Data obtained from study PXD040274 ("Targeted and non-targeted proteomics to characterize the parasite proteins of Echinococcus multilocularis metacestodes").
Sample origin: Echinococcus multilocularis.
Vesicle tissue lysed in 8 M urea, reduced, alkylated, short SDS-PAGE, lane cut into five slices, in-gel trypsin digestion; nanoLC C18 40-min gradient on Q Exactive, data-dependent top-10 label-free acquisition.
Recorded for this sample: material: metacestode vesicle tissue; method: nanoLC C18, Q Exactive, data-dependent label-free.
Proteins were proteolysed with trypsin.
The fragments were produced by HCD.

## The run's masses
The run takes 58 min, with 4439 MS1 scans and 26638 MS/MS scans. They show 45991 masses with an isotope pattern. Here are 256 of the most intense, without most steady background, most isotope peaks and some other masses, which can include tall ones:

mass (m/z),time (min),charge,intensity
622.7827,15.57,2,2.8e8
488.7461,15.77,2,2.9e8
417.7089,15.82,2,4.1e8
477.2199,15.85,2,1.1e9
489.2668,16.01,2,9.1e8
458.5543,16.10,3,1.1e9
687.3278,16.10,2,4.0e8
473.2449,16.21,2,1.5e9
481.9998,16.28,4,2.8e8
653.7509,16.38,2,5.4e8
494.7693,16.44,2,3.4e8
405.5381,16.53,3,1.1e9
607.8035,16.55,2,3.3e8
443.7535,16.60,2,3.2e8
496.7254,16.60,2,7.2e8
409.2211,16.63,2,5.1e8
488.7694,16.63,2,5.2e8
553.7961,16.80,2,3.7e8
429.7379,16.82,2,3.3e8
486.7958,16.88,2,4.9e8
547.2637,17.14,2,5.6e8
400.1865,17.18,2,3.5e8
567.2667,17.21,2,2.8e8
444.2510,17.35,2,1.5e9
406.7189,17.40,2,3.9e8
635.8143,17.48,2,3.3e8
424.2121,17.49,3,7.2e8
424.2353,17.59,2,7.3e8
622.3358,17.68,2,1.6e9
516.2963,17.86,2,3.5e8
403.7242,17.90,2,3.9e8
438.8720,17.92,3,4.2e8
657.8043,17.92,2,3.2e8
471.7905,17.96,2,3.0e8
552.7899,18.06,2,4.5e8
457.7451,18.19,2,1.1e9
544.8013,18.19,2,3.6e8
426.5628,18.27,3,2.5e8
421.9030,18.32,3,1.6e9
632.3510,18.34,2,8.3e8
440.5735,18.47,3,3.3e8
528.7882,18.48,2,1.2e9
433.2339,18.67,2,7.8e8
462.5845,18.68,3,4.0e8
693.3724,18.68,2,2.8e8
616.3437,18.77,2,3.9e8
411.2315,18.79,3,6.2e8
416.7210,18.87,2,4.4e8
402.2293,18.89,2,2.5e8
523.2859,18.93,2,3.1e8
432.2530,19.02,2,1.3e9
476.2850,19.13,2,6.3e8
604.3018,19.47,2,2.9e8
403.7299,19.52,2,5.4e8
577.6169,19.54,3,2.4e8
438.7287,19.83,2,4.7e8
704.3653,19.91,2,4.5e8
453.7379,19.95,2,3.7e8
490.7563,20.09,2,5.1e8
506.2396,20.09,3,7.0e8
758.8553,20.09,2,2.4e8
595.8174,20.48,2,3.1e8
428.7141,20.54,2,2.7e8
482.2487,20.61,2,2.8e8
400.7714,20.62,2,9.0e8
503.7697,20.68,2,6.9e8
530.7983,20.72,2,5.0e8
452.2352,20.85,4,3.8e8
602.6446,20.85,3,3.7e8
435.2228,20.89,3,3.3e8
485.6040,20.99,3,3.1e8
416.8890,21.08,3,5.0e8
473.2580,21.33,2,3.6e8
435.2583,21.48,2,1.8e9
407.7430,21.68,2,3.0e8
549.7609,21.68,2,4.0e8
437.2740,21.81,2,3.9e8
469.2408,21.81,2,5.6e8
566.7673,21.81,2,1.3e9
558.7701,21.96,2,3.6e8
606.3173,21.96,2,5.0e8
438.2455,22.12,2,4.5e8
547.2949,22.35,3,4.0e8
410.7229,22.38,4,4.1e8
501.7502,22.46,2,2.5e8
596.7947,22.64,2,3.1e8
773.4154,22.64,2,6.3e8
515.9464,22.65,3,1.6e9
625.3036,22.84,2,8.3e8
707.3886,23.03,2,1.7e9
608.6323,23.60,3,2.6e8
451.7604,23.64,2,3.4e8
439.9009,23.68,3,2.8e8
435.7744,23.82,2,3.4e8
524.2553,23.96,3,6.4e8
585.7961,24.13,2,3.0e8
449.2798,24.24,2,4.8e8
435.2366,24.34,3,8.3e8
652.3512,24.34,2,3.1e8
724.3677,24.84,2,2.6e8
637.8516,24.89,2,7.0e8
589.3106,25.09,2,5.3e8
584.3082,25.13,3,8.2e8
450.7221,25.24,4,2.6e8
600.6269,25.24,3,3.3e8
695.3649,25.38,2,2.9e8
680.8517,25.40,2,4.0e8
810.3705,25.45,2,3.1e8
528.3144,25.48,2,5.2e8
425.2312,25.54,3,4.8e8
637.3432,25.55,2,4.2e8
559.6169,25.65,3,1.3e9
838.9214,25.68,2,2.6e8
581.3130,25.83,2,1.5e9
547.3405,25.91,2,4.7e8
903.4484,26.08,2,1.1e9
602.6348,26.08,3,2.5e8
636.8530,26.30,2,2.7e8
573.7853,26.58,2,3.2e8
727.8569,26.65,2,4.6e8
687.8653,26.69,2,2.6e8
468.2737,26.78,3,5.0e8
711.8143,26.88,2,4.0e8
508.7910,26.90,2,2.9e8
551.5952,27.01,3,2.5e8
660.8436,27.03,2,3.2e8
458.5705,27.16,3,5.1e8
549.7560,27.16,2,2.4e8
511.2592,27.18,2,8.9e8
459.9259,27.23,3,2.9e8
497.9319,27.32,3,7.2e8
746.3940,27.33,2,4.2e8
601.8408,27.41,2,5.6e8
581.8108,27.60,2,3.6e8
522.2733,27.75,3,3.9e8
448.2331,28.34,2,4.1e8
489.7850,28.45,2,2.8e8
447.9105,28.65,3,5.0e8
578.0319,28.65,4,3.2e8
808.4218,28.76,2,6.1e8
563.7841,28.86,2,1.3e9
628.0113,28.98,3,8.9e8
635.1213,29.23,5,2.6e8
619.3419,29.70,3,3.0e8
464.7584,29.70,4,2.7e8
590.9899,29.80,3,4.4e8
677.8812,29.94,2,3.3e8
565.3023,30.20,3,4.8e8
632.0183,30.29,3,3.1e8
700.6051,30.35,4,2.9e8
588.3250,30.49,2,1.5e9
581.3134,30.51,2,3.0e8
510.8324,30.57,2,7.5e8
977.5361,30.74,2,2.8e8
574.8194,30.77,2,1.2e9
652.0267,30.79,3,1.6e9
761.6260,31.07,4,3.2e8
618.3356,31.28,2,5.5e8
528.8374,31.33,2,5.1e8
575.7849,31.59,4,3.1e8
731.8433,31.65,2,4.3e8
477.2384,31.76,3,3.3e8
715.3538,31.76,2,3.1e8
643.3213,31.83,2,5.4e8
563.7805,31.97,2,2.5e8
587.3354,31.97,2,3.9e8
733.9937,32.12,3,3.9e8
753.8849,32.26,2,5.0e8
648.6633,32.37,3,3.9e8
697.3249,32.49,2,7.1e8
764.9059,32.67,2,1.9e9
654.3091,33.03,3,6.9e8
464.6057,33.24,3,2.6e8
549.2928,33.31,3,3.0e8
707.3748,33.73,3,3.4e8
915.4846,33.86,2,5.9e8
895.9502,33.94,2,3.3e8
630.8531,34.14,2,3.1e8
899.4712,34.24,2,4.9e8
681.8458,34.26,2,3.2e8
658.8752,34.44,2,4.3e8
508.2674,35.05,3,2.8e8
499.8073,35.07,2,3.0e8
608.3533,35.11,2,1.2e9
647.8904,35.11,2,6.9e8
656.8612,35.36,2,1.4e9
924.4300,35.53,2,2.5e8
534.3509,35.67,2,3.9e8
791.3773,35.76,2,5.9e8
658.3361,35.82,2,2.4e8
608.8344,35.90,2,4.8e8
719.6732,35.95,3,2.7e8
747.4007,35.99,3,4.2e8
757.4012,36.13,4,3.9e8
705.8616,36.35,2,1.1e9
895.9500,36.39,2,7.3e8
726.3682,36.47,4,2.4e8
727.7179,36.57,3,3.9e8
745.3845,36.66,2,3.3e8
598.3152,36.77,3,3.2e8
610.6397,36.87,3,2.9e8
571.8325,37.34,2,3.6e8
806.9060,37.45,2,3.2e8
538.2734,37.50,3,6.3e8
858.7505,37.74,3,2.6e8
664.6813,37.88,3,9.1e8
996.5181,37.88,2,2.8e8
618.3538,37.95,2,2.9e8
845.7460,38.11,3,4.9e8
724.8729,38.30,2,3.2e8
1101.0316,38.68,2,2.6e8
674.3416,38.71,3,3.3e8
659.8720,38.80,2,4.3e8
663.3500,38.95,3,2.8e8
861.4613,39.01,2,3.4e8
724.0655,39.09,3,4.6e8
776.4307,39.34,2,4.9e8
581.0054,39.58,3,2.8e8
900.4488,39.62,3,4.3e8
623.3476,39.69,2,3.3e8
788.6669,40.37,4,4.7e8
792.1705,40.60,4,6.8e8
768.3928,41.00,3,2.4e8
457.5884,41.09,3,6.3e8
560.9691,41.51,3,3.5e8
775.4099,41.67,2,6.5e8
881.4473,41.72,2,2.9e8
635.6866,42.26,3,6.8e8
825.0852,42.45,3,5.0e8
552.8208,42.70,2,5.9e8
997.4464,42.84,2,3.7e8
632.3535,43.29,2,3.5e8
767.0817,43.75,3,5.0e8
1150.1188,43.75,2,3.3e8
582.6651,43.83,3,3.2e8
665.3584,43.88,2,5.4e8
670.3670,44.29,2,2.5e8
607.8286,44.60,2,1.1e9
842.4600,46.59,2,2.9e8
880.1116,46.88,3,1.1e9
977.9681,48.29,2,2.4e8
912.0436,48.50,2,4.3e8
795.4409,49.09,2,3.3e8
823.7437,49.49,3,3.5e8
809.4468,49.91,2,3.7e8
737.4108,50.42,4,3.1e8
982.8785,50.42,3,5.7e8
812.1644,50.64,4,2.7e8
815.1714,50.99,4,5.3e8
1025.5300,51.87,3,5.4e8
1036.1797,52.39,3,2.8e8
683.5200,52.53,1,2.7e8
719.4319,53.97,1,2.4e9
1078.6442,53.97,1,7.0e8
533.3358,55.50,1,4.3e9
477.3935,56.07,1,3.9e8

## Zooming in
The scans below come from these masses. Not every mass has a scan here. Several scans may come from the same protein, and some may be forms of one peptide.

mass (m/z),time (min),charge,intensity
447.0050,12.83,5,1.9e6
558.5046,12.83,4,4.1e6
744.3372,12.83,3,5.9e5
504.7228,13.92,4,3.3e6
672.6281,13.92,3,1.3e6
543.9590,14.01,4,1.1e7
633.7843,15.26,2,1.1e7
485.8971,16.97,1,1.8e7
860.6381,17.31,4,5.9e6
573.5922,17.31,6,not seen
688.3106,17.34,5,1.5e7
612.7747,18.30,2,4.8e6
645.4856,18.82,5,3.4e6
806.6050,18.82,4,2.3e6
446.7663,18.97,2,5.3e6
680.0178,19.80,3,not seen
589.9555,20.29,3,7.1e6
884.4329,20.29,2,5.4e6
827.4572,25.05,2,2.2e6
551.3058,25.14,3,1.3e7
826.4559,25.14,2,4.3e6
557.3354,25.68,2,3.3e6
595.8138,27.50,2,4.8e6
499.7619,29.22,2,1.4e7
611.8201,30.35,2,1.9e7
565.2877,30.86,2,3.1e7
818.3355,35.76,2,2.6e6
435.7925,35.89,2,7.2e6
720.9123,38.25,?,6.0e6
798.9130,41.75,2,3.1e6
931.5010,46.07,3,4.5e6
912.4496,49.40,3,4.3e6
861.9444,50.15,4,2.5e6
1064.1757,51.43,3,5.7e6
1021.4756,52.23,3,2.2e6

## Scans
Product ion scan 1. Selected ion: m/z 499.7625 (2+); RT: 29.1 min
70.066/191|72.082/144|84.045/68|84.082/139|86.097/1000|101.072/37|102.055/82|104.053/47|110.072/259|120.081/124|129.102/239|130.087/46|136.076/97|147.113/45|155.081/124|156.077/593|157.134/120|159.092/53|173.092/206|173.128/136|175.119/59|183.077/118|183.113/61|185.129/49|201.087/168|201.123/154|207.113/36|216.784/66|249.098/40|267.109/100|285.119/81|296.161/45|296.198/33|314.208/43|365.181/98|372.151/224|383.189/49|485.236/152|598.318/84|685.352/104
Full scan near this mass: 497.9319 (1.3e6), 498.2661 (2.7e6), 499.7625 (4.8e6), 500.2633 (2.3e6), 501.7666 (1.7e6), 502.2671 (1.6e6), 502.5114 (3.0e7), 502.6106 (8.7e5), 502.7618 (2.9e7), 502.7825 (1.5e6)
Interpretation: EALSLLSEH - 0.99
Protein: Vacuolar protein sorting associated protein VTA1 (A0A068YAL4)
Identified fragments:
86.10 imm(L/I)
156.08 y1+
110.07 imm(H)
372.15 y3+
173.09 a2+
201.09 b2+
201.12 int. LS
485.24 y4+
173.13 int. LS-CO
157.13 int. AL-CO
183.08 b2-H2O+
685.35 y6+
267.11 y2-H2O+
598.32 y5+
102.06 a1+
285.12 y2+
84.05 imm(E-H2O)
183.11 int. LS-H2O
383.19 b4-H2O+
185.13 int. AL
296.16 b3-H2O+
314.21 int. LSL
296.20 int. LSL-H2O

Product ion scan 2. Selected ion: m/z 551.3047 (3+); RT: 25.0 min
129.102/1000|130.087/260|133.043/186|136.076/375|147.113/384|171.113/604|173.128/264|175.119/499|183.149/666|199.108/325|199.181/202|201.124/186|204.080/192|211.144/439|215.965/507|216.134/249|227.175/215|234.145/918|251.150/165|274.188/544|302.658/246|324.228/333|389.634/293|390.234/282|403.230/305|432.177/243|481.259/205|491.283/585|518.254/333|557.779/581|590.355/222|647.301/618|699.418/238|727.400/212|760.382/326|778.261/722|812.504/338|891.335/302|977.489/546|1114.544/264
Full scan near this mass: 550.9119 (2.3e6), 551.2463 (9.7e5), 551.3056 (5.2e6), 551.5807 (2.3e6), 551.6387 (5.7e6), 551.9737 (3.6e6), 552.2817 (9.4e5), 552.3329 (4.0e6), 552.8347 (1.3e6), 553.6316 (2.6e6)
Interpretation: TPLLIHGSNEVTGVSK - 0.99
Protein: Metaxin 1 (EmuJ_000092500, A0A087VYH0)
Identified fragments:
129.10 y1-H2O+
234.15 y2+
171.11 a2+
491.28 y5+
557.78 y11++
977.49 y10+
147.11 y1+
324.23 int. PLL
199.11 b2+
390.23 y4+
1114.54 y11+
130.09 y1-NH3+
216.13 y2-H2O+
590.36 y6+
727.40 y14++
Likely co-fragmented peptide: C[+57.0215]ADRC[+57.0215]DLLEDEVR, charge 3, m/z 550.91; its peaks: y1+ 175.12, y2+ 274.19, y3+ 403.23, y4+ 518.25, y5+ 647.30, y6+ 760.38, b6+ 778.26

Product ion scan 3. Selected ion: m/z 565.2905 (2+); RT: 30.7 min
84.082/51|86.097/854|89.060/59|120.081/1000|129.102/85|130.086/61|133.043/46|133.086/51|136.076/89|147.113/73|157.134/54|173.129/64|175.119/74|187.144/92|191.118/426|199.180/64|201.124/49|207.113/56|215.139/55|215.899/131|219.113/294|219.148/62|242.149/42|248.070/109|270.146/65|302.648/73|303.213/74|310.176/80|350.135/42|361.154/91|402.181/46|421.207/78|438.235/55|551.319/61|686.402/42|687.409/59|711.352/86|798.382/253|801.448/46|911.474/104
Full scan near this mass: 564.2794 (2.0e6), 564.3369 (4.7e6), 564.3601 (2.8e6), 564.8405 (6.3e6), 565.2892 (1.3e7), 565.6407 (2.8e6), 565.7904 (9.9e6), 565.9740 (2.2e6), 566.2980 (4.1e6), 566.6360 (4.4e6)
Interpretation: FAISC[+57.0215]LQYK - 0.99
Protein: Vacuolar protein sorting associated protein VTA1 (A0A068YAL4)
Identified fragments:
120.08 imm(F)
86.10 imm(L/I)
191.12 a2+
219.11 b2+
798.38 y6+
248.07 int. SC[+57.0215]
911.47 y7+
361.15 int. ISC[+57.0215]
136.08 imm(Y)
711.35 y5+
129.10 y1-H2O+
310.18 y2+
421.21 y3-NH3+
147.11 y1+
173.13 int. IS-CO
130.09 y1-NH3+
551.32 y4+
438.24 y3+
84.08 imm(K-NH3)
201.12 int. IS
402.18 int. C[+57.0215]LQ
133.04 imm(C(cam))
242.15 int. LQ

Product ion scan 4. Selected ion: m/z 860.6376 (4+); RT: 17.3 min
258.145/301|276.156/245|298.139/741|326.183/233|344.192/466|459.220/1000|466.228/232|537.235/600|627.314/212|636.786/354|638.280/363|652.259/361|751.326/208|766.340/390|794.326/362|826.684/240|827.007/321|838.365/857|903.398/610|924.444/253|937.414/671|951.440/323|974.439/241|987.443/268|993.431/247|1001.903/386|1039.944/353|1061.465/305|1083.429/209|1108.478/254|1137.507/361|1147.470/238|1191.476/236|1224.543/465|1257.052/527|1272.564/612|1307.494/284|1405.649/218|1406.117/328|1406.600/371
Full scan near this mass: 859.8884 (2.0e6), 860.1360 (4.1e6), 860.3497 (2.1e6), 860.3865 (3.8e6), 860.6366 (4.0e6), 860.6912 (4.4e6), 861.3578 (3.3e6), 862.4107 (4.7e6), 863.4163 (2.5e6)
Interpretation: SKQDPAPAEPAEHGSGSHGEDKSGELSVDTC[+57.0215]EK as its M+3 isotope - 0.90
Protein: Vacuolar protein sorting associated protein VTA1 (A0A068YAL4)
Identified fragments:
459.22 b4+
838.37 y7+
298.14 int. PAE
937.41 y27+++
537.24 y4+
1257.05 y24++
344.19 b3+
1224.54 y11+
1137.51 y10+
652.26 y5+
1039.94 y20++
951.44 y8+
258.15 y2-H2O+
1108.48 y21++
924.44 b9+
993.43 y29+++
276.16 y2+
326.18 b3-H2O+
466.23 int. PAPAE
627.31 b6+
751.33 y6+

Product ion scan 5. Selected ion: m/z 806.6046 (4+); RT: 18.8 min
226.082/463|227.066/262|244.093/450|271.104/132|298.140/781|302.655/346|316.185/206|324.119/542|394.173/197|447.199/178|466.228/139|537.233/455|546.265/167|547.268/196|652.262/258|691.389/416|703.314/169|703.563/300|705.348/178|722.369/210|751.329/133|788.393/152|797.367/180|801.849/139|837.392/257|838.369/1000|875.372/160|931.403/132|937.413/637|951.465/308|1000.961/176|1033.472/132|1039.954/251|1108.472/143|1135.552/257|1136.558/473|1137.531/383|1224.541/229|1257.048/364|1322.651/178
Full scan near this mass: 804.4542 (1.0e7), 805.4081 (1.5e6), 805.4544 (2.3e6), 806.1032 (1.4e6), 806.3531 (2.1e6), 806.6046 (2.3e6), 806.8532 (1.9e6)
Interpretation: QDPAPAEPAEHGSGSHGEDKSGELSVDTC[+57.0215]EK as its M+2 isotope - 0.90
Protein: Vacuolar protein sorting associated protein VTA1 (A0A068YAL4)
Identified fragments:
838.37 y7+
298.14 int. PAE
937.41 y27+++
324.12 b3-NH3+
226.08 b2-H2O+
537.23 y4+
244.09 b2+
1257.05 y24++
227.07 b2-NH3+
652.26 y5+
1039.95 y20++
1224.54 y11+
394.17 b4-H2O+
1108.47 y21++
801.85 prec-NH3++++
466.23 int. PAPAE
751.33 y6+

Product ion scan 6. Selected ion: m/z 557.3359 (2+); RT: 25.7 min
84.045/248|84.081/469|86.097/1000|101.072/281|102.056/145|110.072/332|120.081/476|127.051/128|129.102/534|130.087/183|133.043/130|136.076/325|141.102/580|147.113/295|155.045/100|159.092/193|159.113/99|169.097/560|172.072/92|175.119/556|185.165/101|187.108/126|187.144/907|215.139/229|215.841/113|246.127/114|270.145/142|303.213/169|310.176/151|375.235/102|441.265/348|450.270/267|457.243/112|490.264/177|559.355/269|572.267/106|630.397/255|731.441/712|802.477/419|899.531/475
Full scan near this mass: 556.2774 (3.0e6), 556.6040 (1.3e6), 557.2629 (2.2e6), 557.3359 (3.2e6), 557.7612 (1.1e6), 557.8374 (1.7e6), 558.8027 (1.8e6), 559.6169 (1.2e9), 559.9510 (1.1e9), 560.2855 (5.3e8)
Interpretation: unidentified

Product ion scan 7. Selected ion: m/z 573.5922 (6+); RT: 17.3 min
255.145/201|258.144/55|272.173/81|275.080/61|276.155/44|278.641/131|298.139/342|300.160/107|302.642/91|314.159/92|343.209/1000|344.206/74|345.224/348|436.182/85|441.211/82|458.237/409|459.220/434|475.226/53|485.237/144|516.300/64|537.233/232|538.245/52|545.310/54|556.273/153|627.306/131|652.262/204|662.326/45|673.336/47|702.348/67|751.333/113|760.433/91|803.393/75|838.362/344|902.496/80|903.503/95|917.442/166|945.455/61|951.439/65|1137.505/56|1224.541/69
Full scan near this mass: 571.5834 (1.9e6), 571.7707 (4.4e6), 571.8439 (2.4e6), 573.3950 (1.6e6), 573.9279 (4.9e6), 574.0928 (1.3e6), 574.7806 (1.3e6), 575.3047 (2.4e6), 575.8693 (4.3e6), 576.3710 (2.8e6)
Interpretation: SKQDPAPAEPAEHGSGSHGEDKSGELSVDTC[+57.0215]EK - 0.90
Protein: Vacuolar protein sorting associated protein VTA1 (A0A068YAL4)
Identified fragments:
459.22 b4+
838.36 y7+
298.14 int. PAE
537.23 y4+
652.26 y5+
556.27 b5+
627.31 b6+
278.64 b5++
751.33 y6+
314.16 b6++
436.18 y3+
441.21 b4-H2O+
1224.54 y11+
951.44 y8+
1137.51 y10+
258.14 y2-H2O+
276.16 y2+

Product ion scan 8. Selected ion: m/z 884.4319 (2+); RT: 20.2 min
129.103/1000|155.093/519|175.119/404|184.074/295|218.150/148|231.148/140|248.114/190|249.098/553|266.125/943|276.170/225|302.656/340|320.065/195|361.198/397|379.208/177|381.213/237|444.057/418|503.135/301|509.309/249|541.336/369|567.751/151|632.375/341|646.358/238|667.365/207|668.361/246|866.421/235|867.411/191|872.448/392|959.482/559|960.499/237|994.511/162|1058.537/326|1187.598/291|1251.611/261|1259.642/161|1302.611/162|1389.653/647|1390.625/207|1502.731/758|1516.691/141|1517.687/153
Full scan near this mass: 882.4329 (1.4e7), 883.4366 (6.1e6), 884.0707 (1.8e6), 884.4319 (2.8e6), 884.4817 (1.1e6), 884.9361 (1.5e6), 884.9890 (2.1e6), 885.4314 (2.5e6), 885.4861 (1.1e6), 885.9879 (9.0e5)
Interpretation: HQLSDEVSPETTAPTR - 0.99
Protein: Coiled coil helix coiled coil helix (EmuJ_000750300, A0A068YCN1)
Identified fragments:
266.13 b2+
1502.73 y14+
1389.65 y13+
959.48 y9+
249.10 b2-NH3+
175.12 y1+
361.20 b3-H2O+
872.45 y8+
1058.54 y10+
1187.60 y11+
646.36 y6+
276.17 y2+
248.11 b2-H2O+
379.21 b3+
1302.61 y12+

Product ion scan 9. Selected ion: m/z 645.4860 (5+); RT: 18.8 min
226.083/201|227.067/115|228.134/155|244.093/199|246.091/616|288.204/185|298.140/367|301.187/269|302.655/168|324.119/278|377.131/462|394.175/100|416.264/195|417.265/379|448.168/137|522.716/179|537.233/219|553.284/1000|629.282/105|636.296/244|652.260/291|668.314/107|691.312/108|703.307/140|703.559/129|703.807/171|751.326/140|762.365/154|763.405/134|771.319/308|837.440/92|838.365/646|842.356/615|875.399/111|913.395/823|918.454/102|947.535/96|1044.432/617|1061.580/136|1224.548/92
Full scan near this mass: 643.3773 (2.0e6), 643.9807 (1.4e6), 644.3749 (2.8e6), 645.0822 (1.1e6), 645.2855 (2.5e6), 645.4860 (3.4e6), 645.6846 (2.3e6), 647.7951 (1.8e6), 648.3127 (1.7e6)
Interpretation: QDPAPAEPAEHGSGSHGEDKSGELSVDTC[+57.0215]EK as its M+2 isotope - 0.60; or another sequence or form - 0.40
Protein: Vacuolar protein sorting associated protein VTA1 (A0A068YAL4), if the peptide is right
Identified fragments:
838.37 y7+
298.14 int. PAE
652.26 y5+
324.12 b3-NH3+
537.23 y4+
226.08 b2-H2O+
244.09 b2+
751.33 y6+
227.07 b2-NH3+
691.31 b7-H2O+
668.31 y12-NH3++
394.18 b4-H2O+
1224.55 y11+

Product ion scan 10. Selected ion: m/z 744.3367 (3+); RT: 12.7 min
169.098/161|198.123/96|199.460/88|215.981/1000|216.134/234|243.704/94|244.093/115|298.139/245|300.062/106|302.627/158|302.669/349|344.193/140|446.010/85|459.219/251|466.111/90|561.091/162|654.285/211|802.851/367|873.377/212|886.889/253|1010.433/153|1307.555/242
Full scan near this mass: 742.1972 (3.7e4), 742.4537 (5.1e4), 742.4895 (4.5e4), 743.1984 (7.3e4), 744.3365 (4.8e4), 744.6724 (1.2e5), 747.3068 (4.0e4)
Interpretation: SKQDPAPAEPAEHGSGSHGEDK - 0.90
Protein: Vacuolar protein sorting associated protein VTA1 (A0A068YAL4)
Identified fragments:
802.85 y16++
886.89 y18++
459.22 b4+
298.14 int. PAE
1307.56 y13+
216.13 b2+
873.38 y9+
654.29 y13++
169.10 int. PA
1010.43 y10+
344.19 b3+
244.09 int. QD
198.12 b2-H2O+

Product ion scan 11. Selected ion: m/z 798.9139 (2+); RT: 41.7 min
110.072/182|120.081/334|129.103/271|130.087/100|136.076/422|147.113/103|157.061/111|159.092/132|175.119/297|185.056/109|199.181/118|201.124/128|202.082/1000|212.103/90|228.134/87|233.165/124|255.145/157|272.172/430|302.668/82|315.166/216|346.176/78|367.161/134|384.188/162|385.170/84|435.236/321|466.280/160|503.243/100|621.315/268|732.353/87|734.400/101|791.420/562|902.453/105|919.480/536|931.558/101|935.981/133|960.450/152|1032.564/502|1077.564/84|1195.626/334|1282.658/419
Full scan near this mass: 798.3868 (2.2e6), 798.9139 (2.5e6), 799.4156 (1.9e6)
Interpretation: SNLSYLQGLWYPR - 0.99
Protein: Metaxin 1 (EmuJ_000092500, A0A087VYH0)
Identified fragments:
202.08 b2+
791.42 y6+
919.48 y7+
1032.56 y8+
272.17 y2+
136.08 imm(Y)
1282.66 y10+
1195.63 y9+
435.24 y3+
175.12 y1+
621.32 y4+
315.17 b3+
384.19 b4-H2O+
255.15 y2-NH3+
159.09 imm(W)
201.12 int. LS
185.06 b2-NH3+
902.45 y7-NH3+
734.40 y5+
228.13 int. NL
385.17 b4-NH3+

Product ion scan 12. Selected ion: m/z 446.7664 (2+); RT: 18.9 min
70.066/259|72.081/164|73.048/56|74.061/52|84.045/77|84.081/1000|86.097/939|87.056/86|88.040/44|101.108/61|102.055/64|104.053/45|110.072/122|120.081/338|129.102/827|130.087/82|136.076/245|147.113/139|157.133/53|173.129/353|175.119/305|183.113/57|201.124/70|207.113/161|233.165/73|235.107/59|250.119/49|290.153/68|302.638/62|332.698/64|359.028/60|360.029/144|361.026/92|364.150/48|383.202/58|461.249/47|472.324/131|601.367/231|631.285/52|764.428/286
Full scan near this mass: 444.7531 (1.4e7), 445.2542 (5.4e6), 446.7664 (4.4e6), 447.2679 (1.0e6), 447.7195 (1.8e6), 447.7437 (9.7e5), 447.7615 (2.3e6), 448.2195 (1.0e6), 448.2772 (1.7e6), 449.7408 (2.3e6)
Interpretation: KYEALLR - 0.99
Protein: Coiled coil helix coiled coil helix (EmuJ_000750300, A0A068YCN1)
Identified fragments:
84.08 imm(K-NH3)
86.10 imm(L/I)
175.12 y1+
764.43 y6+
136.08 imm(Y)
601.37 y5+
472.32 y4+
84.05 imm(E-H2O)
102.06 imm(E)
101.11 a1+
364.15 int. YEA

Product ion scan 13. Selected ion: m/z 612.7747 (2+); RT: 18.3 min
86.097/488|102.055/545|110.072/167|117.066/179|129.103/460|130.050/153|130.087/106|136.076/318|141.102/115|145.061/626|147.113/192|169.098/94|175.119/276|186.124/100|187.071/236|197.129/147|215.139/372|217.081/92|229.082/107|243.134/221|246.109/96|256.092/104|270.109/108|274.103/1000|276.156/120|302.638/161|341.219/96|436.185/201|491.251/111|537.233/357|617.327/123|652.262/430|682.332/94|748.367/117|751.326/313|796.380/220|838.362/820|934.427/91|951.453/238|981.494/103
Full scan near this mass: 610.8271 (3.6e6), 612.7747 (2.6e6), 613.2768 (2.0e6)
Against scan 7, the neutral mass is about 2211.97 Da lighter. Shared peaks include scan 7's y2+, y3+, y4+, y5+, y6+, y7+ and y8+.
Interpretation: SGELSVDTC[+57.0215]EK - 0.99
Protein: Vacuolar protein sorting associated protein VTA1 (A0A068YAL4)
Identified fragments:
274.10 b3+
838.36 y7+
145.06 b2+
102.06 imm(E)
86.10 imm(L/I)
129.10 y1-H2O+
652.26 y5+
215.14 int. EL-CO
537.23 y4+
751.33 y6+
951.45 y8+
187.07 int. GE
243.13 int. EL
436.19 y3+
147.11 y1+
117.07 a2+
276.16 y2+
130.09 y1-NH3+
256.09 b3-H2O+
246.11 a3+
217.08 int. DT
934.43 y8-NH3+

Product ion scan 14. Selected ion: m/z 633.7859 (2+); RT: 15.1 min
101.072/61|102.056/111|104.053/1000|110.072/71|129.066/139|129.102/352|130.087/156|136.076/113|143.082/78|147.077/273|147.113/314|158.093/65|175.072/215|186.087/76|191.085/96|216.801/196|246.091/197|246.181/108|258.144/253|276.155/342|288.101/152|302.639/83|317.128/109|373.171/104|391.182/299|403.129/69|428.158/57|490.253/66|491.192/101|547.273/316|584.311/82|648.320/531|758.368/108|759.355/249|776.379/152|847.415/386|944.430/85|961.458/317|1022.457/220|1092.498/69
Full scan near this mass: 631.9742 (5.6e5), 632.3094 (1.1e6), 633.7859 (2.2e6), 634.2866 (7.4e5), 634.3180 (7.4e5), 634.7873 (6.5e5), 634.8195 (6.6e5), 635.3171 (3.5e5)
Interpretation: SSMNAQTGVDEK - 0.99
Protein: Metaxin 1 (EmuJ_000092500, A0A087VYH0)
Identified fragments:
104.05 imm(M)
648.32 y6+
847.42 y8+
129.10 y1-H2O+
276.16 y2+
961.46 y9+
547.27 y5+
147.11 y1+
391.18 y3+
147.08 a2+
258.14 y2-H2O+
759.36 y7-NH3+
175.07 b2+
246.09 int. MN
130.09 y1-NH3+
776.38 y7+
288.10 b3-H2O+
102.06 imm(E)
317.13 int. MNA
758.37 y7-H2O+
373.17 y3-H2O+
491.19 b5+
944.43 y9-NH3+
186.09 int. NA
1092.50 y10+
403.13 b4-NH3+
490.25 y4+
158.09 int. NA-CO
101.07 imm(Q)

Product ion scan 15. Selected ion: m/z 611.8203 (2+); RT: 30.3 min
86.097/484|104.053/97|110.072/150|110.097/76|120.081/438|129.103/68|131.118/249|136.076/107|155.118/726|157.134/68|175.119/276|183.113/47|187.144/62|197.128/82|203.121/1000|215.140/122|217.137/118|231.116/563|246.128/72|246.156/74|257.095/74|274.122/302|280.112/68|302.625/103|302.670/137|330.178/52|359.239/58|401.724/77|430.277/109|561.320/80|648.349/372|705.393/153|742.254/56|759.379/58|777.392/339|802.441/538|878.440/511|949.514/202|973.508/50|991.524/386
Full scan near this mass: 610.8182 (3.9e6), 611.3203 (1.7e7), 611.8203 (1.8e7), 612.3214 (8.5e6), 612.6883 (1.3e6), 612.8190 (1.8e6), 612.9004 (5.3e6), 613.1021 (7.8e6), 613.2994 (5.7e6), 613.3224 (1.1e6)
Interpretation: VMLTESMAIAR as its M+1 isotope - 0.90
Identified fragments:
203.12 a2+
231.12 b2+
878.44 y8+
86.10 imm(L/I)
991.52 y9+
648.35 y6+
777.39 y7+
175.12 y1+
215.14 int. LT
430.28 y4+
104.05 imm(M)
197.13 int. LT-H2O
561.32 y5+
246.16 y2+
187.14 int. LT-CO
359.24 y3+
759.38 y7-H2O+
973.51 y9-H2O+

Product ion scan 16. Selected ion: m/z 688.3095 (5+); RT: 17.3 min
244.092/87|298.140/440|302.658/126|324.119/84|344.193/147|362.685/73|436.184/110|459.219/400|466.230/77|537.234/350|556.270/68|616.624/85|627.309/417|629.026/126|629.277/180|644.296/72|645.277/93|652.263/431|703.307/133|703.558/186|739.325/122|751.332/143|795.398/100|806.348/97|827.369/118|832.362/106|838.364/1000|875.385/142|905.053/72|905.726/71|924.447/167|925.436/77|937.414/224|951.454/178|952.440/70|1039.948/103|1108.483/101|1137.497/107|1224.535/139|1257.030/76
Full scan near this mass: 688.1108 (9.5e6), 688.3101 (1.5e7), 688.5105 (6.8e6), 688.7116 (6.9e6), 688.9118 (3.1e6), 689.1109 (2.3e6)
Interpretation: SKQDPAPAEPAEHGSGSHGEDKSGELSVDTC[+57.0215]EK as its M+1 isotope - 0.99
Protein: Vacuolar protein sorting associated protein VTA1 (A0A068YAL4)
Identified fragments:
838.36 y7+
298.14 int. PAE
652.26 y5+
627.31 b6+
459.22 b4+
537.23 y4+
937.41 y27+++
951.45 y8+
924.45 b9+
344.19 b3+
751.33 y6+
1224.54 y11+
739.33 y21+++
827.37 y15++
436.18 y3+
1137.50 y10+
1039.95 y20++
1108.48 y21++
795.40 b8+
244.09 int. QD
466.23 int. PAPAE
1257.03 y24++
362.69 b7++
905.05 y26+++
556.27 b5+

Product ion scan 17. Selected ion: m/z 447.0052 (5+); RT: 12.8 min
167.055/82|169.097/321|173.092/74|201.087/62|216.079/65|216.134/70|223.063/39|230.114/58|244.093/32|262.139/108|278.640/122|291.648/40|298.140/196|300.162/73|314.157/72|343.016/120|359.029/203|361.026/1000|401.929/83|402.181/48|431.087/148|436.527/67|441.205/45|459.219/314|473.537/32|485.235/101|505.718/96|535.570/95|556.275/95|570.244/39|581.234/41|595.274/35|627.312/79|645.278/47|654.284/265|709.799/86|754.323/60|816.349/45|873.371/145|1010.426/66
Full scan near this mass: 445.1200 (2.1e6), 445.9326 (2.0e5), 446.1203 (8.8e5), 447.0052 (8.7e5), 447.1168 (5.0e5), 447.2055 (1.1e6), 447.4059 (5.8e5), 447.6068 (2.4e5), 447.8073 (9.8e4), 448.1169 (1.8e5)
The same neutral mass as scan 10, at another charge and at about the same time. Recurring here: that scan's b2+, b4+, y9+, y10+ and y13++.
Interpretation: SKQDPAPAEPAEHGSGSHGEDK - 0.99
Protein: Vacuolar protein sorting associated protein VTA1 (A0A068YAL4)
Identified fragments:
169.10 int. PA
459.22 b4+
654.28 y13++
298.14 int. PAE
873.37 y9+
278.64 b5++
262.14 y2+
505.72 y10++
556.28 b5+
535.57 y16+++
709.80 y14-H2O++
627.31 b6+
173.09 int. AE-CO
314.16 b6++
216.13 b2+
436.53 y13+++
1010.43 y10+
201.09 int. AE
754.32 y15++
230.11 b4++
645.28 y13-H2O++
441.21 b4-H2O+
816.35 y8+
570.24 y11++
595.27 b18+++
244.09 int. QD

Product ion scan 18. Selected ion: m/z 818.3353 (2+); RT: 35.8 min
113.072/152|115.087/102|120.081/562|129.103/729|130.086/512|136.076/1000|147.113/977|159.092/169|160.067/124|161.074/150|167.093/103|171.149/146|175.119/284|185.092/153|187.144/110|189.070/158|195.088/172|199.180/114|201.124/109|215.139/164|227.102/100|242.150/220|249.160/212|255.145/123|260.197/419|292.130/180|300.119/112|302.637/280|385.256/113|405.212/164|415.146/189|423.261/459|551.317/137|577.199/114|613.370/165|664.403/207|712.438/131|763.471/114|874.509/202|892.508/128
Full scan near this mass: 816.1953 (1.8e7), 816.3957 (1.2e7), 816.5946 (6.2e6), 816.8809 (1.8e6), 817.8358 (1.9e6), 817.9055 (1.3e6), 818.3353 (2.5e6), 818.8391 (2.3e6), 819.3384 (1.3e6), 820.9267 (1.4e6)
Interpretation: no reliable match

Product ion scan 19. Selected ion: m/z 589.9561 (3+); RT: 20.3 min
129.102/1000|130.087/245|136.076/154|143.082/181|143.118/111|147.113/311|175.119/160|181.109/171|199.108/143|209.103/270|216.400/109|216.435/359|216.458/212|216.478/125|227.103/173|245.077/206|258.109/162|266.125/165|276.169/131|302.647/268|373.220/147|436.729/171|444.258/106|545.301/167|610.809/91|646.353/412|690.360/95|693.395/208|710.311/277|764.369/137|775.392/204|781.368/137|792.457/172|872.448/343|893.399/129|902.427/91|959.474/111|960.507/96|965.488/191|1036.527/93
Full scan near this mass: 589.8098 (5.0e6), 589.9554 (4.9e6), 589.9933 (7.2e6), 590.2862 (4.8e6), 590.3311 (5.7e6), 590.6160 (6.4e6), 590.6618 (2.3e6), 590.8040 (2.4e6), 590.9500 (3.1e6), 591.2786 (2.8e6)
The same neutral mass as scan 8, in a different charge state and at about the same time. Recurring here: that scan's b2+, y1+, y2+, y6+, y8+ and y9+.
Interpretation: HQLSDEVSPETTAPTR - 0.99
Protein: Coiled coil helix coiled coil helix (EmuJ_000750300, A0A068YCN1)
Identified fragments:
646.35 y6+
872.45 y8+
710.31 b6+
775.39 y7+
436.73 y8++
545.30 y5+
266.13 b2+
175.12 y1+
373.22 y3+
276.17 y2+
959.47 y9+
444.26 y4+

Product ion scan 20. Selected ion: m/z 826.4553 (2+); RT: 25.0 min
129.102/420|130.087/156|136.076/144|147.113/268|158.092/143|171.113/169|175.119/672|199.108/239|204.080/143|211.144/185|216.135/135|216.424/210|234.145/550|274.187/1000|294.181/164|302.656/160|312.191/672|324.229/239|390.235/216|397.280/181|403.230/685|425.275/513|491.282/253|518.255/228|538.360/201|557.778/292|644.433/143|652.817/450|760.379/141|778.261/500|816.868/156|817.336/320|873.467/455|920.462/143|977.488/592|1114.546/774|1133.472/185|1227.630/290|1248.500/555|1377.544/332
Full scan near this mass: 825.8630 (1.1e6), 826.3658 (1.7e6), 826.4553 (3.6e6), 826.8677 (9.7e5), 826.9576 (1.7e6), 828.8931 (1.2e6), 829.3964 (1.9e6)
The same neutral mass as scan 2, in a different charge state and at about the same time. The peaks in common include that scan's b2+, y1+, y2+, y4+, y5+, y10+, y11+ and y11++.
Interpretation: TPLLIHGSNEVTGVSK - 0.99
Protein: Metaxin 1 (EmuJ_000092500, A0A087VYH0)
Identified fragments:
1114.55 y11+
312.19 b3+
977.49 y10+
234.15 y2+
425.28 b4+
129.10 y1-H2O+
557.78 y11++
1227.63 y12+
147.11 y1+
491.28 y5+
199.11 b2+
324.23 int. PLL
390.24 y4+
538.36 b5+
211.14 int. PL
397.28 a4+
171.11 a2+
294.18 b3-H2O+
130.09 y1-NH3+
920.46 y9+
216.14 y2-H2O+

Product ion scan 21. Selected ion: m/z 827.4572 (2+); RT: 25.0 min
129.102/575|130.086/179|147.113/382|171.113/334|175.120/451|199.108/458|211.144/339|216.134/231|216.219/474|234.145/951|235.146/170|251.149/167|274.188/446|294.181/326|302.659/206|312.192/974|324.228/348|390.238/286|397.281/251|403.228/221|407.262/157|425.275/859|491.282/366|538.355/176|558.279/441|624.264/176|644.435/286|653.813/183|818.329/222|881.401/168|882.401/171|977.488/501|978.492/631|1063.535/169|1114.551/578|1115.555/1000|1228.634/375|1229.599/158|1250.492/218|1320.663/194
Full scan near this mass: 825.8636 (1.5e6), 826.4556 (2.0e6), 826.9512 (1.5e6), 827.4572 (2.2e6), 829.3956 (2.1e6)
Interpretation: TPLLIHGSNEVTGVSK as its M+2 isotope - 0.99
Protein: Metaxin 1 (EmuJ_000092500, A0A087VYH0)
Identified fragments:
1115.56 y11+ isotope
312.19 b3+
234.15 y2+
425.28 b4+
978.49 y10+ isotope
1114.55 y11+
129.10 y1-H2O+
977.49 y10+
199.11 b2+
147.11 y1+
491.28 y5+
324.23 int. PLL
211.14 int. PL
171.11 a2+
294.18 b3-H2O+
390.24 y4+
397.28 a4+
216.13 y2-H2O+
130.09 y1-NH3+
538.36 b5+
251.15 int. IH
407.26 b4-H2O+

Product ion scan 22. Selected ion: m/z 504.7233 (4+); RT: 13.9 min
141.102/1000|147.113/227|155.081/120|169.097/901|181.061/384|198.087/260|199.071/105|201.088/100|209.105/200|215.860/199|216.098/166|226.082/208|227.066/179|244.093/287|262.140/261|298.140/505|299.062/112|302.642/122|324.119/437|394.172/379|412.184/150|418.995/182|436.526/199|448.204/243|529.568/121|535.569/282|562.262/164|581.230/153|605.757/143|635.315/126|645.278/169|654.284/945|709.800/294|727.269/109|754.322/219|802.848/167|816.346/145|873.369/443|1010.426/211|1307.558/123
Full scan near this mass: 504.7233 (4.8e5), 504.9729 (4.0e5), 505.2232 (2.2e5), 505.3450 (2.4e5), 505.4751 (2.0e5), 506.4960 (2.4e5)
Relative to scan 10, the neutral mass is about 215.12 Da lighter. Recurring here: that scan's y9+, y10+, y13+, y13++ and y16++. Shifted by that mass: scan 10's b4+ to 244.09 (b2+ here).
Interpretation: QDPAPAEPAEHGSGSHGEDK - 0.99
Protein: Vacuolar protein sorting associated protein VTA1 (A0A068YAL4)
Identified fragments:
141.10 int. PA-CO
654.28 y13++
169.10 int. PA
298.14 int. PAE
873.37 y9+
324.12 b3-NH3+
394.17 b4-H2O+
709.80 y14-H2O++
244.09 b2+
535.57 y16+++
262.14 y2+
448.20 y4+
147.11 y1+
754.32 y15++
1010.43 y10+
226.08 b2-H2O+
436.53 y13+++
227.07 b2-NH3+
645.28 y13-H2O++
802.85 y16++
216.10 a2+
562.26 b6-H2O+
412.18 b4+
816.35 y8+
605.76 y12++
1307.56 y13+
201.09 int. AE

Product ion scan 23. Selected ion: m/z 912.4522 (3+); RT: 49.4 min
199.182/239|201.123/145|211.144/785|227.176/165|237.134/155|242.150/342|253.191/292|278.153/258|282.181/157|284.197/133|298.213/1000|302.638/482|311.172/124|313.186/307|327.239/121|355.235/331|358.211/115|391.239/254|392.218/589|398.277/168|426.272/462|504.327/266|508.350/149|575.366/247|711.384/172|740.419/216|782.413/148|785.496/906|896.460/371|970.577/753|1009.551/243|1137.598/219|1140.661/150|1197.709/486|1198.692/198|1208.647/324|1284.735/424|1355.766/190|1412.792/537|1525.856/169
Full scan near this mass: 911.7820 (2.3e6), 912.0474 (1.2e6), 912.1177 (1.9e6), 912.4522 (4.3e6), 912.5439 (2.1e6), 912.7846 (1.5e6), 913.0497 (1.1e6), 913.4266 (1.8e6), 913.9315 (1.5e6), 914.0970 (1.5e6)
Interpretation: FLVHDVAGGLQAWSEQIDNNFPIY as its M+2 isotope - 0.85; or another sequence or form - 0.15
Protein: Adenylyltransferase and sulfurtransferase MOCS3 homolog (EmuJ_000253400, A0A087W2D5)
Identified fragments:
392.22 y3+
896.46 b9+
1208.65 b12+
1009.55 b10+
1137.60 b11+
711.38 b6+
782.41 b7+

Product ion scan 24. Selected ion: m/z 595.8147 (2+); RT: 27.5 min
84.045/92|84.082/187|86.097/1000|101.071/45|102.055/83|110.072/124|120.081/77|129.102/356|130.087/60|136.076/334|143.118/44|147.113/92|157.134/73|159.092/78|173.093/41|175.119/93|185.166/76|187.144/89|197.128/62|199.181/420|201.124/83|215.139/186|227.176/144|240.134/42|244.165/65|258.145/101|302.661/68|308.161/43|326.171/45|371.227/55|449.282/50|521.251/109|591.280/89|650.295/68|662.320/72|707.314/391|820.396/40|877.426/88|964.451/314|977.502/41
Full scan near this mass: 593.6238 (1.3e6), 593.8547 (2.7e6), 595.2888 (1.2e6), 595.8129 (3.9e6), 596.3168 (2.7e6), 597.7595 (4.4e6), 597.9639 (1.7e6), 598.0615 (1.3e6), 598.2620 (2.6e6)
Interpretation: LLSGIGESMAGR - 0.99
Protein: Adenylyltransferase and sulfurtransferase MOCS3 homolog (EmuJ_000253400, A0A087W2D5)
Identified fragments:
86.10 imm(L/I)
199.18 a2+
707.31 y7+
964.45 y10+
227.18 b2+
521.25 y5+
258.15 int. LSG
175.12 y1+
84.05 imm(E-H2O)
877.43 y9+
102.06 imm(E)
201.12 int. LS
650.30 y6+
371.23 b4+
240.13 int. LSG-H2O
820.40 y8+

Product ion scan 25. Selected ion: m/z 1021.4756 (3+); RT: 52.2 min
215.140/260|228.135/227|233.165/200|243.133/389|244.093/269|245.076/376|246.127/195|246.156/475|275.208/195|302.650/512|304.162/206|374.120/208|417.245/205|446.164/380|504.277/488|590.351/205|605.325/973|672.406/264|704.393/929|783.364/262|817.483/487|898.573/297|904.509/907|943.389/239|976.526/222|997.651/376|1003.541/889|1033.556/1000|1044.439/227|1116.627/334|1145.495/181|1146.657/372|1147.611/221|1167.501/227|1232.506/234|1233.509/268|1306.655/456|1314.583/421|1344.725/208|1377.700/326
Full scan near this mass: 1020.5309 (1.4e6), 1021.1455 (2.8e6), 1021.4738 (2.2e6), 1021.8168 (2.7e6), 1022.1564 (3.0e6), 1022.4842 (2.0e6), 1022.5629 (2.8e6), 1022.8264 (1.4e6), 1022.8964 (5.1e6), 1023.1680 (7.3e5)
Interpretation: ENYGLEYELSDEELAC[+57.0215]LESLVTSLER as its M+1 isotope - 0.80; or EN[+0.9840]YGLEYELSDEELAC[+57.0215]LESLVTSLER - 0.05
Protein: Metaxin 1 (EmuJ_000092500, A0A087VYH0)
Identified fragments under the best match:
1033.56 y9+
605.33 y5+
704.39 y6+
904.51 y8+
504.28 y4+
817.48 y7+
1306.66 y11+
243.13 int. LE
446.16 b4-H2O+
245.08 int. DE
1377.70 y12+
244.09 b2+
215.14 int. LE-CO
374.12 int. DEE
304.16 y2+
417.25 y3+

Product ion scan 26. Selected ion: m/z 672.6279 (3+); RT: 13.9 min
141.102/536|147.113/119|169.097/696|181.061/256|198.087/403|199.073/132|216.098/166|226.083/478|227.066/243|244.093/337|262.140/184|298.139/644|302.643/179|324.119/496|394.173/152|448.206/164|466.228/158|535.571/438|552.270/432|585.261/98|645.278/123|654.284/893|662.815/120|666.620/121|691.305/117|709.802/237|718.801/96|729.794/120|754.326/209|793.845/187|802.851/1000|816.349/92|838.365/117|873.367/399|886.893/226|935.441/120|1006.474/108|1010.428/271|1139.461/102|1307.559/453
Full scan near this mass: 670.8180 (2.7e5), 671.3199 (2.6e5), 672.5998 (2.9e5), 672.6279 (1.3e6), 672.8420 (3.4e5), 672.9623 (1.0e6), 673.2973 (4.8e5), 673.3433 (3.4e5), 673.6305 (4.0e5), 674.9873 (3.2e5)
The same neutral mass as scan 22, in a different charge state and at about the same time. The peaks in common include scan 22's y4+, y8+, y9+, y10+, y13+, y13++, y15++ and y16++.
Interpretation: QDPAPAEPAEHGSGSHGEDK - 0.99
Protein: Vacuolar protein sorting associated protein VTA1 (A0A068YAL4)
Identified fragments:
802.85 y16++
654.28 y13++
169.10 int. PA
298.14 int. PAE
141.10 int. PA-CO
324.12 b3-NH3+
226.08 b2-H2O+
1307.56 y13+
873.37 y9+
244.09 b2+
1010.43 y10+
227.07 b2-NH3+
709.80 y14-H2O++
886.89 y18++
754.33 y15++
793.85 y16-H2O++
262.14 y2+
216.10 a2+
448.21 y4+
466.23 int. PAPAE
394.17 b4-H2O+
645.28 y13-H2O++
666.62 prec-H2O+++
147.11 y1+
838.37 y17++
691.31 b7-H2O+
1139.46 y11+
585.26 y5+
718.80 y14++
816.35 y8+

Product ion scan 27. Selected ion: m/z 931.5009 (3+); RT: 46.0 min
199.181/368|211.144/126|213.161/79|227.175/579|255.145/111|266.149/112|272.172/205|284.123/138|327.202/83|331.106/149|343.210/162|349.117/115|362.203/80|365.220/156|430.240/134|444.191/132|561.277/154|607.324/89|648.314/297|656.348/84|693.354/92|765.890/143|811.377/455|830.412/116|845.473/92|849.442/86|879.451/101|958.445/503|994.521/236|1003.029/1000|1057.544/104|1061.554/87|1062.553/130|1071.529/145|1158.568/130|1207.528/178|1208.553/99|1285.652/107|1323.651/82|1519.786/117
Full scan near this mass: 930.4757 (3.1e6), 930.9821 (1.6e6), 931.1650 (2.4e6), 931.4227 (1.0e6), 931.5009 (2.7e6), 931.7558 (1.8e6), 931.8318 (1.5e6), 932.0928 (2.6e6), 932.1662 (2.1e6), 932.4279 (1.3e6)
Interpretation: unidentified

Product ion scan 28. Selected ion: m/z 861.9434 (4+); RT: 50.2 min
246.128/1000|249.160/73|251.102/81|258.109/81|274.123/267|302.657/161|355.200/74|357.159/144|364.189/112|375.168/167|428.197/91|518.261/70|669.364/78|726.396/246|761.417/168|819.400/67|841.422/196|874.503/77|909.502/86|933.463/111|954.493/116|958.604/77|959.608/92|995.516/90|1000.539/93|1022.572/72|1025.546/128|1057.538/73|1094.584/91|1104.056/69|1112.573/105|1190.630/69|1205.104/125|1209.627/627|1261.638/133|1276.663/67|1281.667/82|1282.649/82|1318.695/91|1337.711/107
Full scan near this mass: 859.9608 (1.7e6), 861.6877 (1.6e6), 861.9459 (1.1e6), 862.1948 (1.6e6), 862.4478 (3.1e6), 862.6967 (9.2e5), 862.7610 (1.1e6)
Interpretation: C[+57.0215]LTALSYILSDKQFFFGDKPSAIDAYLFGR as its M+1 isotope - 0.90
Protein: Metaxin 1 (EmuJ_000092500, A0A087VYH0)
Identified fragments:
246.13 a2+
1209.63 y11+
274.12 b2+
726.40 y6+
841.42 y7+
375.17 b3+
357.16 b3-H2O+
1261.64 y22++
1025.55 y9+
1205.10 y21++
954.49 y8+
364.19 int. LSY
933.46 y24+++
1337.71 y12+
1112.57 y10+
1094.58 y10-H2O+
428.20 b4-H2O+
251.10 int. SY
669.36 y12++
1057.54 y28+++
1104.06 y19++

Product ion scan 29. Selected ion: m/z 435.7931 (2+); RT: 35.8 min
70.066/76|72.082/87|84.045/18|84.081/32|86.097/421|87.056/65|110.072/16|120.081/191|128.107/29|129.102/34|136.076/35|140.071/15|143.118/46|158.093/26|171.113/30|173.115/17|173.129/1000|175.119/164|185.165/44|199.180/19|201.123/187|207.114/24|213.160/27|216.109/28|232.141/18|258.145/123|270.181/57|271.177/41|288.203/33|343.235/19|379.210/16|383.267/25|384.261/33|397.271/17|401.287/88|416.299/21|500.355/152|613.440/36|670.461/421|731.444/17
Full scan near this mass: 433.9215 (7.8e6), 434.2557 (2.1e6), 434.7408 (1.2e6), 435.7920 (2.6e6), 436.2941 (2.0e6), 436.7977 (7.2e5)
Interpretation: SLGLVLLR - 0.99
Protein: Sm protein B (EmuJ_000082700, A0A087VY27)
Identified fragments:
173.13 a2+
86.10 imm(L/I)
670.46 y6+
201.12 b2+
175.12 y1+
500.36 y4+
258.15 b3+
401.29 y3+
72.08 imm(V)
270.18 int. GLV
143.12 int. LG-CO
185.17 int. LV-CO
271.18 y2-NH3+
613.44 y5+
384.26 y3-NH3+
288.20 y2+
171.11 int. LG
213.16 int. LV
158.09 y1-NH3+
383.27 int. LGLV

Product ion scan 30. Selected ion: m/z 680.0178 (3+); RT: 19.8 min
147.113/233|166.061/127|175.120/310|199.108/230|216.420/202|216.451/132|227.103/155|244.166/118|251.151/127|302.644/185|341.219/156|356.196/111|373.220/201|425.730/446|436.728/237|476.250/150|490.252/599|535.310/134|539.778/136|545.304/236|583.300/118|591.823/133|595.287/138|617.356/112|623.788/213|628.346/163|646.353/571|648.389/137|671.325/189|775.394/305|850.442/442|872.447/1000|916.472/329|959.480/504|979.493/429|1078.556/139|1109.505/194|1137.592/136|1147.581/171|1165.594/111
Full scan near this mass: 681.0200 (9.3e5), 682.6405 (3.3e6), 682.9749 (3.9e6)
Interpretation: LRHQLSDEVSPETTAPTR as its M+1 isotope - 0.99
Protein: Coiled coil helix coiled coil helix (EmuJ_000750300, A0A068YCN1)
Identified fragments:
872.45 y8+
490.25 b8++
646.35 y6+
959.48 y9+
425.73 b7++
979.49 b8+
175.12 y1+
775.39 y7+
436.73 y8++
545.30 y5+
199.11 int. PT
373.22 y3+
1147.58 b10-H2O+
628.35 y6-H2O+
227.10 int. PE
1078.56 b9+
648.39 b5+
535.31 b4+
583.30 b10++
1165.59 b10+
356.20 y3-NH3+

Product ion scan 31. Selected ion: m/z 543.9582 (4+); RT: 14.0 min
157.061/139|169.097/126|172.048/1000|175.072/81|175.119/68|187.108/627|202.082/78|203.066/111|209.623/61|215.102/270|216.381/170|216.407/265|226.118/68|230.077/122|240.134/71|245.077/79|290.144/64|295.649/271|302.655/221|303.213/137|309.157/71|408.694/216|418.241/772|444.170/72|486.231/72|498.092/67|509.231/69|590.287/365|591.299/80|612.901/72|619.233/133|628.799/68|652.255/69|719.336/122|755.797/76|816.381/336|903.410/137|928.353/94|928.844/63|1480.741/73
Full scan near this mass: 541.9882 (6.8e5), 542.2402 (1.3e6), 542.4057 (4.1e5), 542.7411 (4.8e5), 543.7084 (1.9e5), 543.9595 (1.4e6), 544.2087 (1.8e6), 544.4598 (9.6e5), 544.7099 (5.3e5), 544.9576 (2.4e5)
Interpretation: none found

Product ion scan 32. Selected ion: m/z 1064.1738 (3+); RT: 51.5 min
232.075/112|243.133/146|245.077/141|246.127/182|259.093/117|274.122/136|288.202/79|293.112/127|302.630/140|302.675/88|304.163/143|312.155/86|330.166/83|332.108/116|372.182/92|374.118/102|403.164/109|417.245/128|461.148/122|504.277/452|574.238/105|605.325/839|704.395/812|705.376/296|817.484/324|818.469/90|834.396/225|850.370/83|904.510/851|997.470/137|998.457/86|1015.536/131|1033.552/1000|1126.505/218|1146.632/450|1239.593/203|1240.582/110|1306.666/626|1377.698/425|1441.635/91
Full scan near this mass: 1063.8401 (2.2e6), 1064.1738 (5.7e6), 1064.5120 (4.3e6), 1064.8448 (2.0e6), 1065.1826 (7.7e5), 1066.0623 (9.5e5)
Interpretation: KENYGLEYELSDEELAC[+57.0215]LESLVTSLER as its M+1 isotope - 0.99
Protein: Metaxin 1 (EmuJ_000092500, A0A087VYH0)
Identified fragments:
1033.55 y9+
904.51 y8+
605.33 y5+
704.40 y6+
1306.67 y11+
504.28 y4+
1146.63 y10+
1377.70 y12+
817.48 y7+
834.40 b7+
1126.51 b9+
1239.59 b10+
246.13 int. C[+57.0215]L-CO
243.13 int. LE
304.16 y2+
245.08 int. DE
997.47 b8+
274.12 int. C[+57.0215]L
1015.54 y9-H2O+
417.25 y3+
293.11 int. EY
461.15 int. SDEE
259.09 int. EE
332.11 int. SDE
232.08 int. AC[+57.0215]
403.16 int. C[+57.0215]LE
374.12 int. DEE
372.18 b3+
1441.64 b12+
312.16 int. ELS-H2O
330.17 int. ELS
850.37 b14++

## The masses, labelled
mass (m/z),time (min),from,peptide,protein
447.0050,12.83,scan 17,SKQDPAPAEPAEHGSGSHGEDK,Vacuolar protein sorting associated protein VTA1 (A0A068YAL4)
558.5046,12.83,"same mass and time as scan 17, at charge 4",SKQDPAPAEPAEHGSGSHGEDK,Vacuolar protein sorting associated protein VTA1 (A0A068YAL4)
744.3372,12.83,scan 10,SKQDPAPAEPAEHGSGSHGEDK,Vacuolar protein sorting associated protein VTA1 (A0A068YAL4)
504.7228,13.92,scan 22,QDPAPAEPAEHGSGSHGEDK,Vacuolar protein sorting associated protein VTA1 (A0A068YAL4)
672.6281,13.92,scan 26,QDPAPAEPAEHGSGSHGEDK,Vacuolar protein sorting associated protein VTA1 (A0A068YAL4)
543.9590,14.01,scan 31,unknown,-
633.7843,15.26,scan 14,SSMNAQTGVDEK,Metaxin 1 (A0A087VYH0)
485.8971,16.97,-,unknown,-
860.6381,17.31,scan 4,SKQDPAPAEPAEHGSGSHGEDKSGELSVDTC[+57.0215]EK as its M+3 isotope,Vacuolar protein sorting associated protein VTA1 (A0A068YAL4)
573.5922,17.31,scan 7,SKQDPAPAEPAEHGSGSHGEDKSGELSVDTC[+57.0215]EK,Vacuolar protein sorting associated protein VTA1 (A0A068YAL4)
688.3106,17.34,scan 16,SKQDPAPAEPAEHGSGSHGEDKSGELSVDTC[+57.0215]EK as its M+1 isotope,Vacuolar protein sorting associated protein VTA1 (A0A068YAL4)
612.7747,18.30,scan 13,SGELSVDTC[+57.0215]EK,Vacuolar protein sorting associated protein VTA1 (A0A068YAL4)
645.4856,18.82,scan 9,QDPAPAEPAEHGSGSHGEDKSGELSVDTC[+57.0215]EK as its M+2 isotope (uncertain),"Vacuolar protein sorting associated protein VTA1 (A0A068YAL4), if the peptide is right"
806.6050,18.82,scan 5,QDPAPAEPAEHGSGSHGEDKSGELSVDTC[+57.0215]EK as its M+2 isotope,Vacuolar protein sorting associated protein VTA1 (A0A068YAL4)
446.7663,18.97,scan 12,KYEALLR,Coiled coil helix coiled coil helix (A0A068YCN1)
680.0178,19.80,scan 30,LRHQLSDEVSPETTAPTR as its M+1 isotope,Coiled coil helix coiled coil helix (A0A068YCN1)
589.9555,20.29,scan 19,HQLSDEVSPETTAPTR,Coiled coil helix coiled coil helix (A0A068YCN1)
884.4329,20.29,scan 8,HQLSDEVSPETTAPTR,Coiled coil helix coiled coil helix (A0A068YCN1)
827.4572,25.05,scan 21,TPLLIHGSNEVTGVSK as its M+2 isotope,Metaxin 1 (A0A087VYH0)
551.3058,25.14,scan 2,TPLLIHGSNEVTGVSK,Metaxin 1 (A0A087VYH0)
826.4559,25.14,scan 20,TPLLIHGSNEVTGVSK,Metaxin 1 (A0A087VYH0)
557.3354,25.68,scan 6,unknown,-
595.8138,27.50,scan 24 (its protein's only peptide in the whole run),LLSGIGESMAGR,Adenylyltransferase and sulfurtransferase MOCS3 homolog (A0A087W2D5) (rests on one peptide)
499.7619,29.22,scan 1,EALSLLSEH,Vacuolar protein sorting associated protein VTA1 (A0A068YAL4)
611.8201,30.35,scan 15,VMLTESMAIAR as its M+1 isotope,-
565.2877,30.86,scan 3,FAISC[+57.0215]LQYK,Vacuolar protein sorting associated protein VTA1 (A0A068YAL4)
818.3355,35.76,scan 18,unknown,-
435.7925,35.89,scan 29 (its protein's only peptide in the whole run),SLGLVLLR,Sm protein B (A0A087VY27) (rests on one peptide)
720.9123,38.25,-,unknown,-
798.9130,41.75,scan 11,SNLSYLQGLWYPR,Metaxin 1 (A0A087VYH0)
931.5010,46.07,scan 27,unknown,-
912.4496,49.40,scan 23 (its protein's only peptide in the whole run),FLVHDVAGGLQAWSEQIDNNFPIY as its M+2 isotope,Adenylyltransferase and sulfurtransferase MOCS3 homolog (A0A087W2D5) (rests on one peptide)
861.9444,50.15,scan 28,C[+57.0215]LTALSYILSDKQFFFGDKPSAIDAYLFGR as its M+1 isotope,Metaxin 1 (A0A087VYH0)
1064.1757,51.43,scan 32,KENYGLEYELSDEELAC[+57.0215]LESLVTSLER as its M+1 isotope,Metaxin 1 (A0A087VYH0)
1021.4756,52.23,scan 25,ENYGLEYELSDEELAC[+57.0215]LESLVTSLER as its M+1 isotope (uncertain),Metaxin 1 (A0A087VYH0)

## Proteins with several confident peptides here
- Scans 1, 3, 4, 5, 7, 10, 13, 16, 17, 22 and 26: 7 peptides of Vacuolar protein sorting associated protein VTA1 (A0A068YAL4). These scans cover residues 189-221, 228-236 and 247-255 of its 255 residues. Scan 9 may belong here too.
- Scans 2, 11, 14, 20, 21, 25, 28 and 32: 6 peptides of Metaxin 1 (EmuJ_000092500, A0A087VYH0). These scans cover residues 49-64, 71-97, 124-136, 177-206 and 259-270 of its 350 residues.
- Scans 8, 12, 19 and 30: 3 peptides of Coiled coil helix coiled coil helix (EmuJ_000750300, A0A068YCN1). These scans cover residues 30-47 and 86-92 of its 177 residues.
- Scans 23 and 24: 2 peptides of Adenylyltransferase and sulfurtransferase MOCS3 homolog (EmuJ_000253400, A0A087W2D5). These scans cover residues 264-275 and 460-483 of its 483 residues.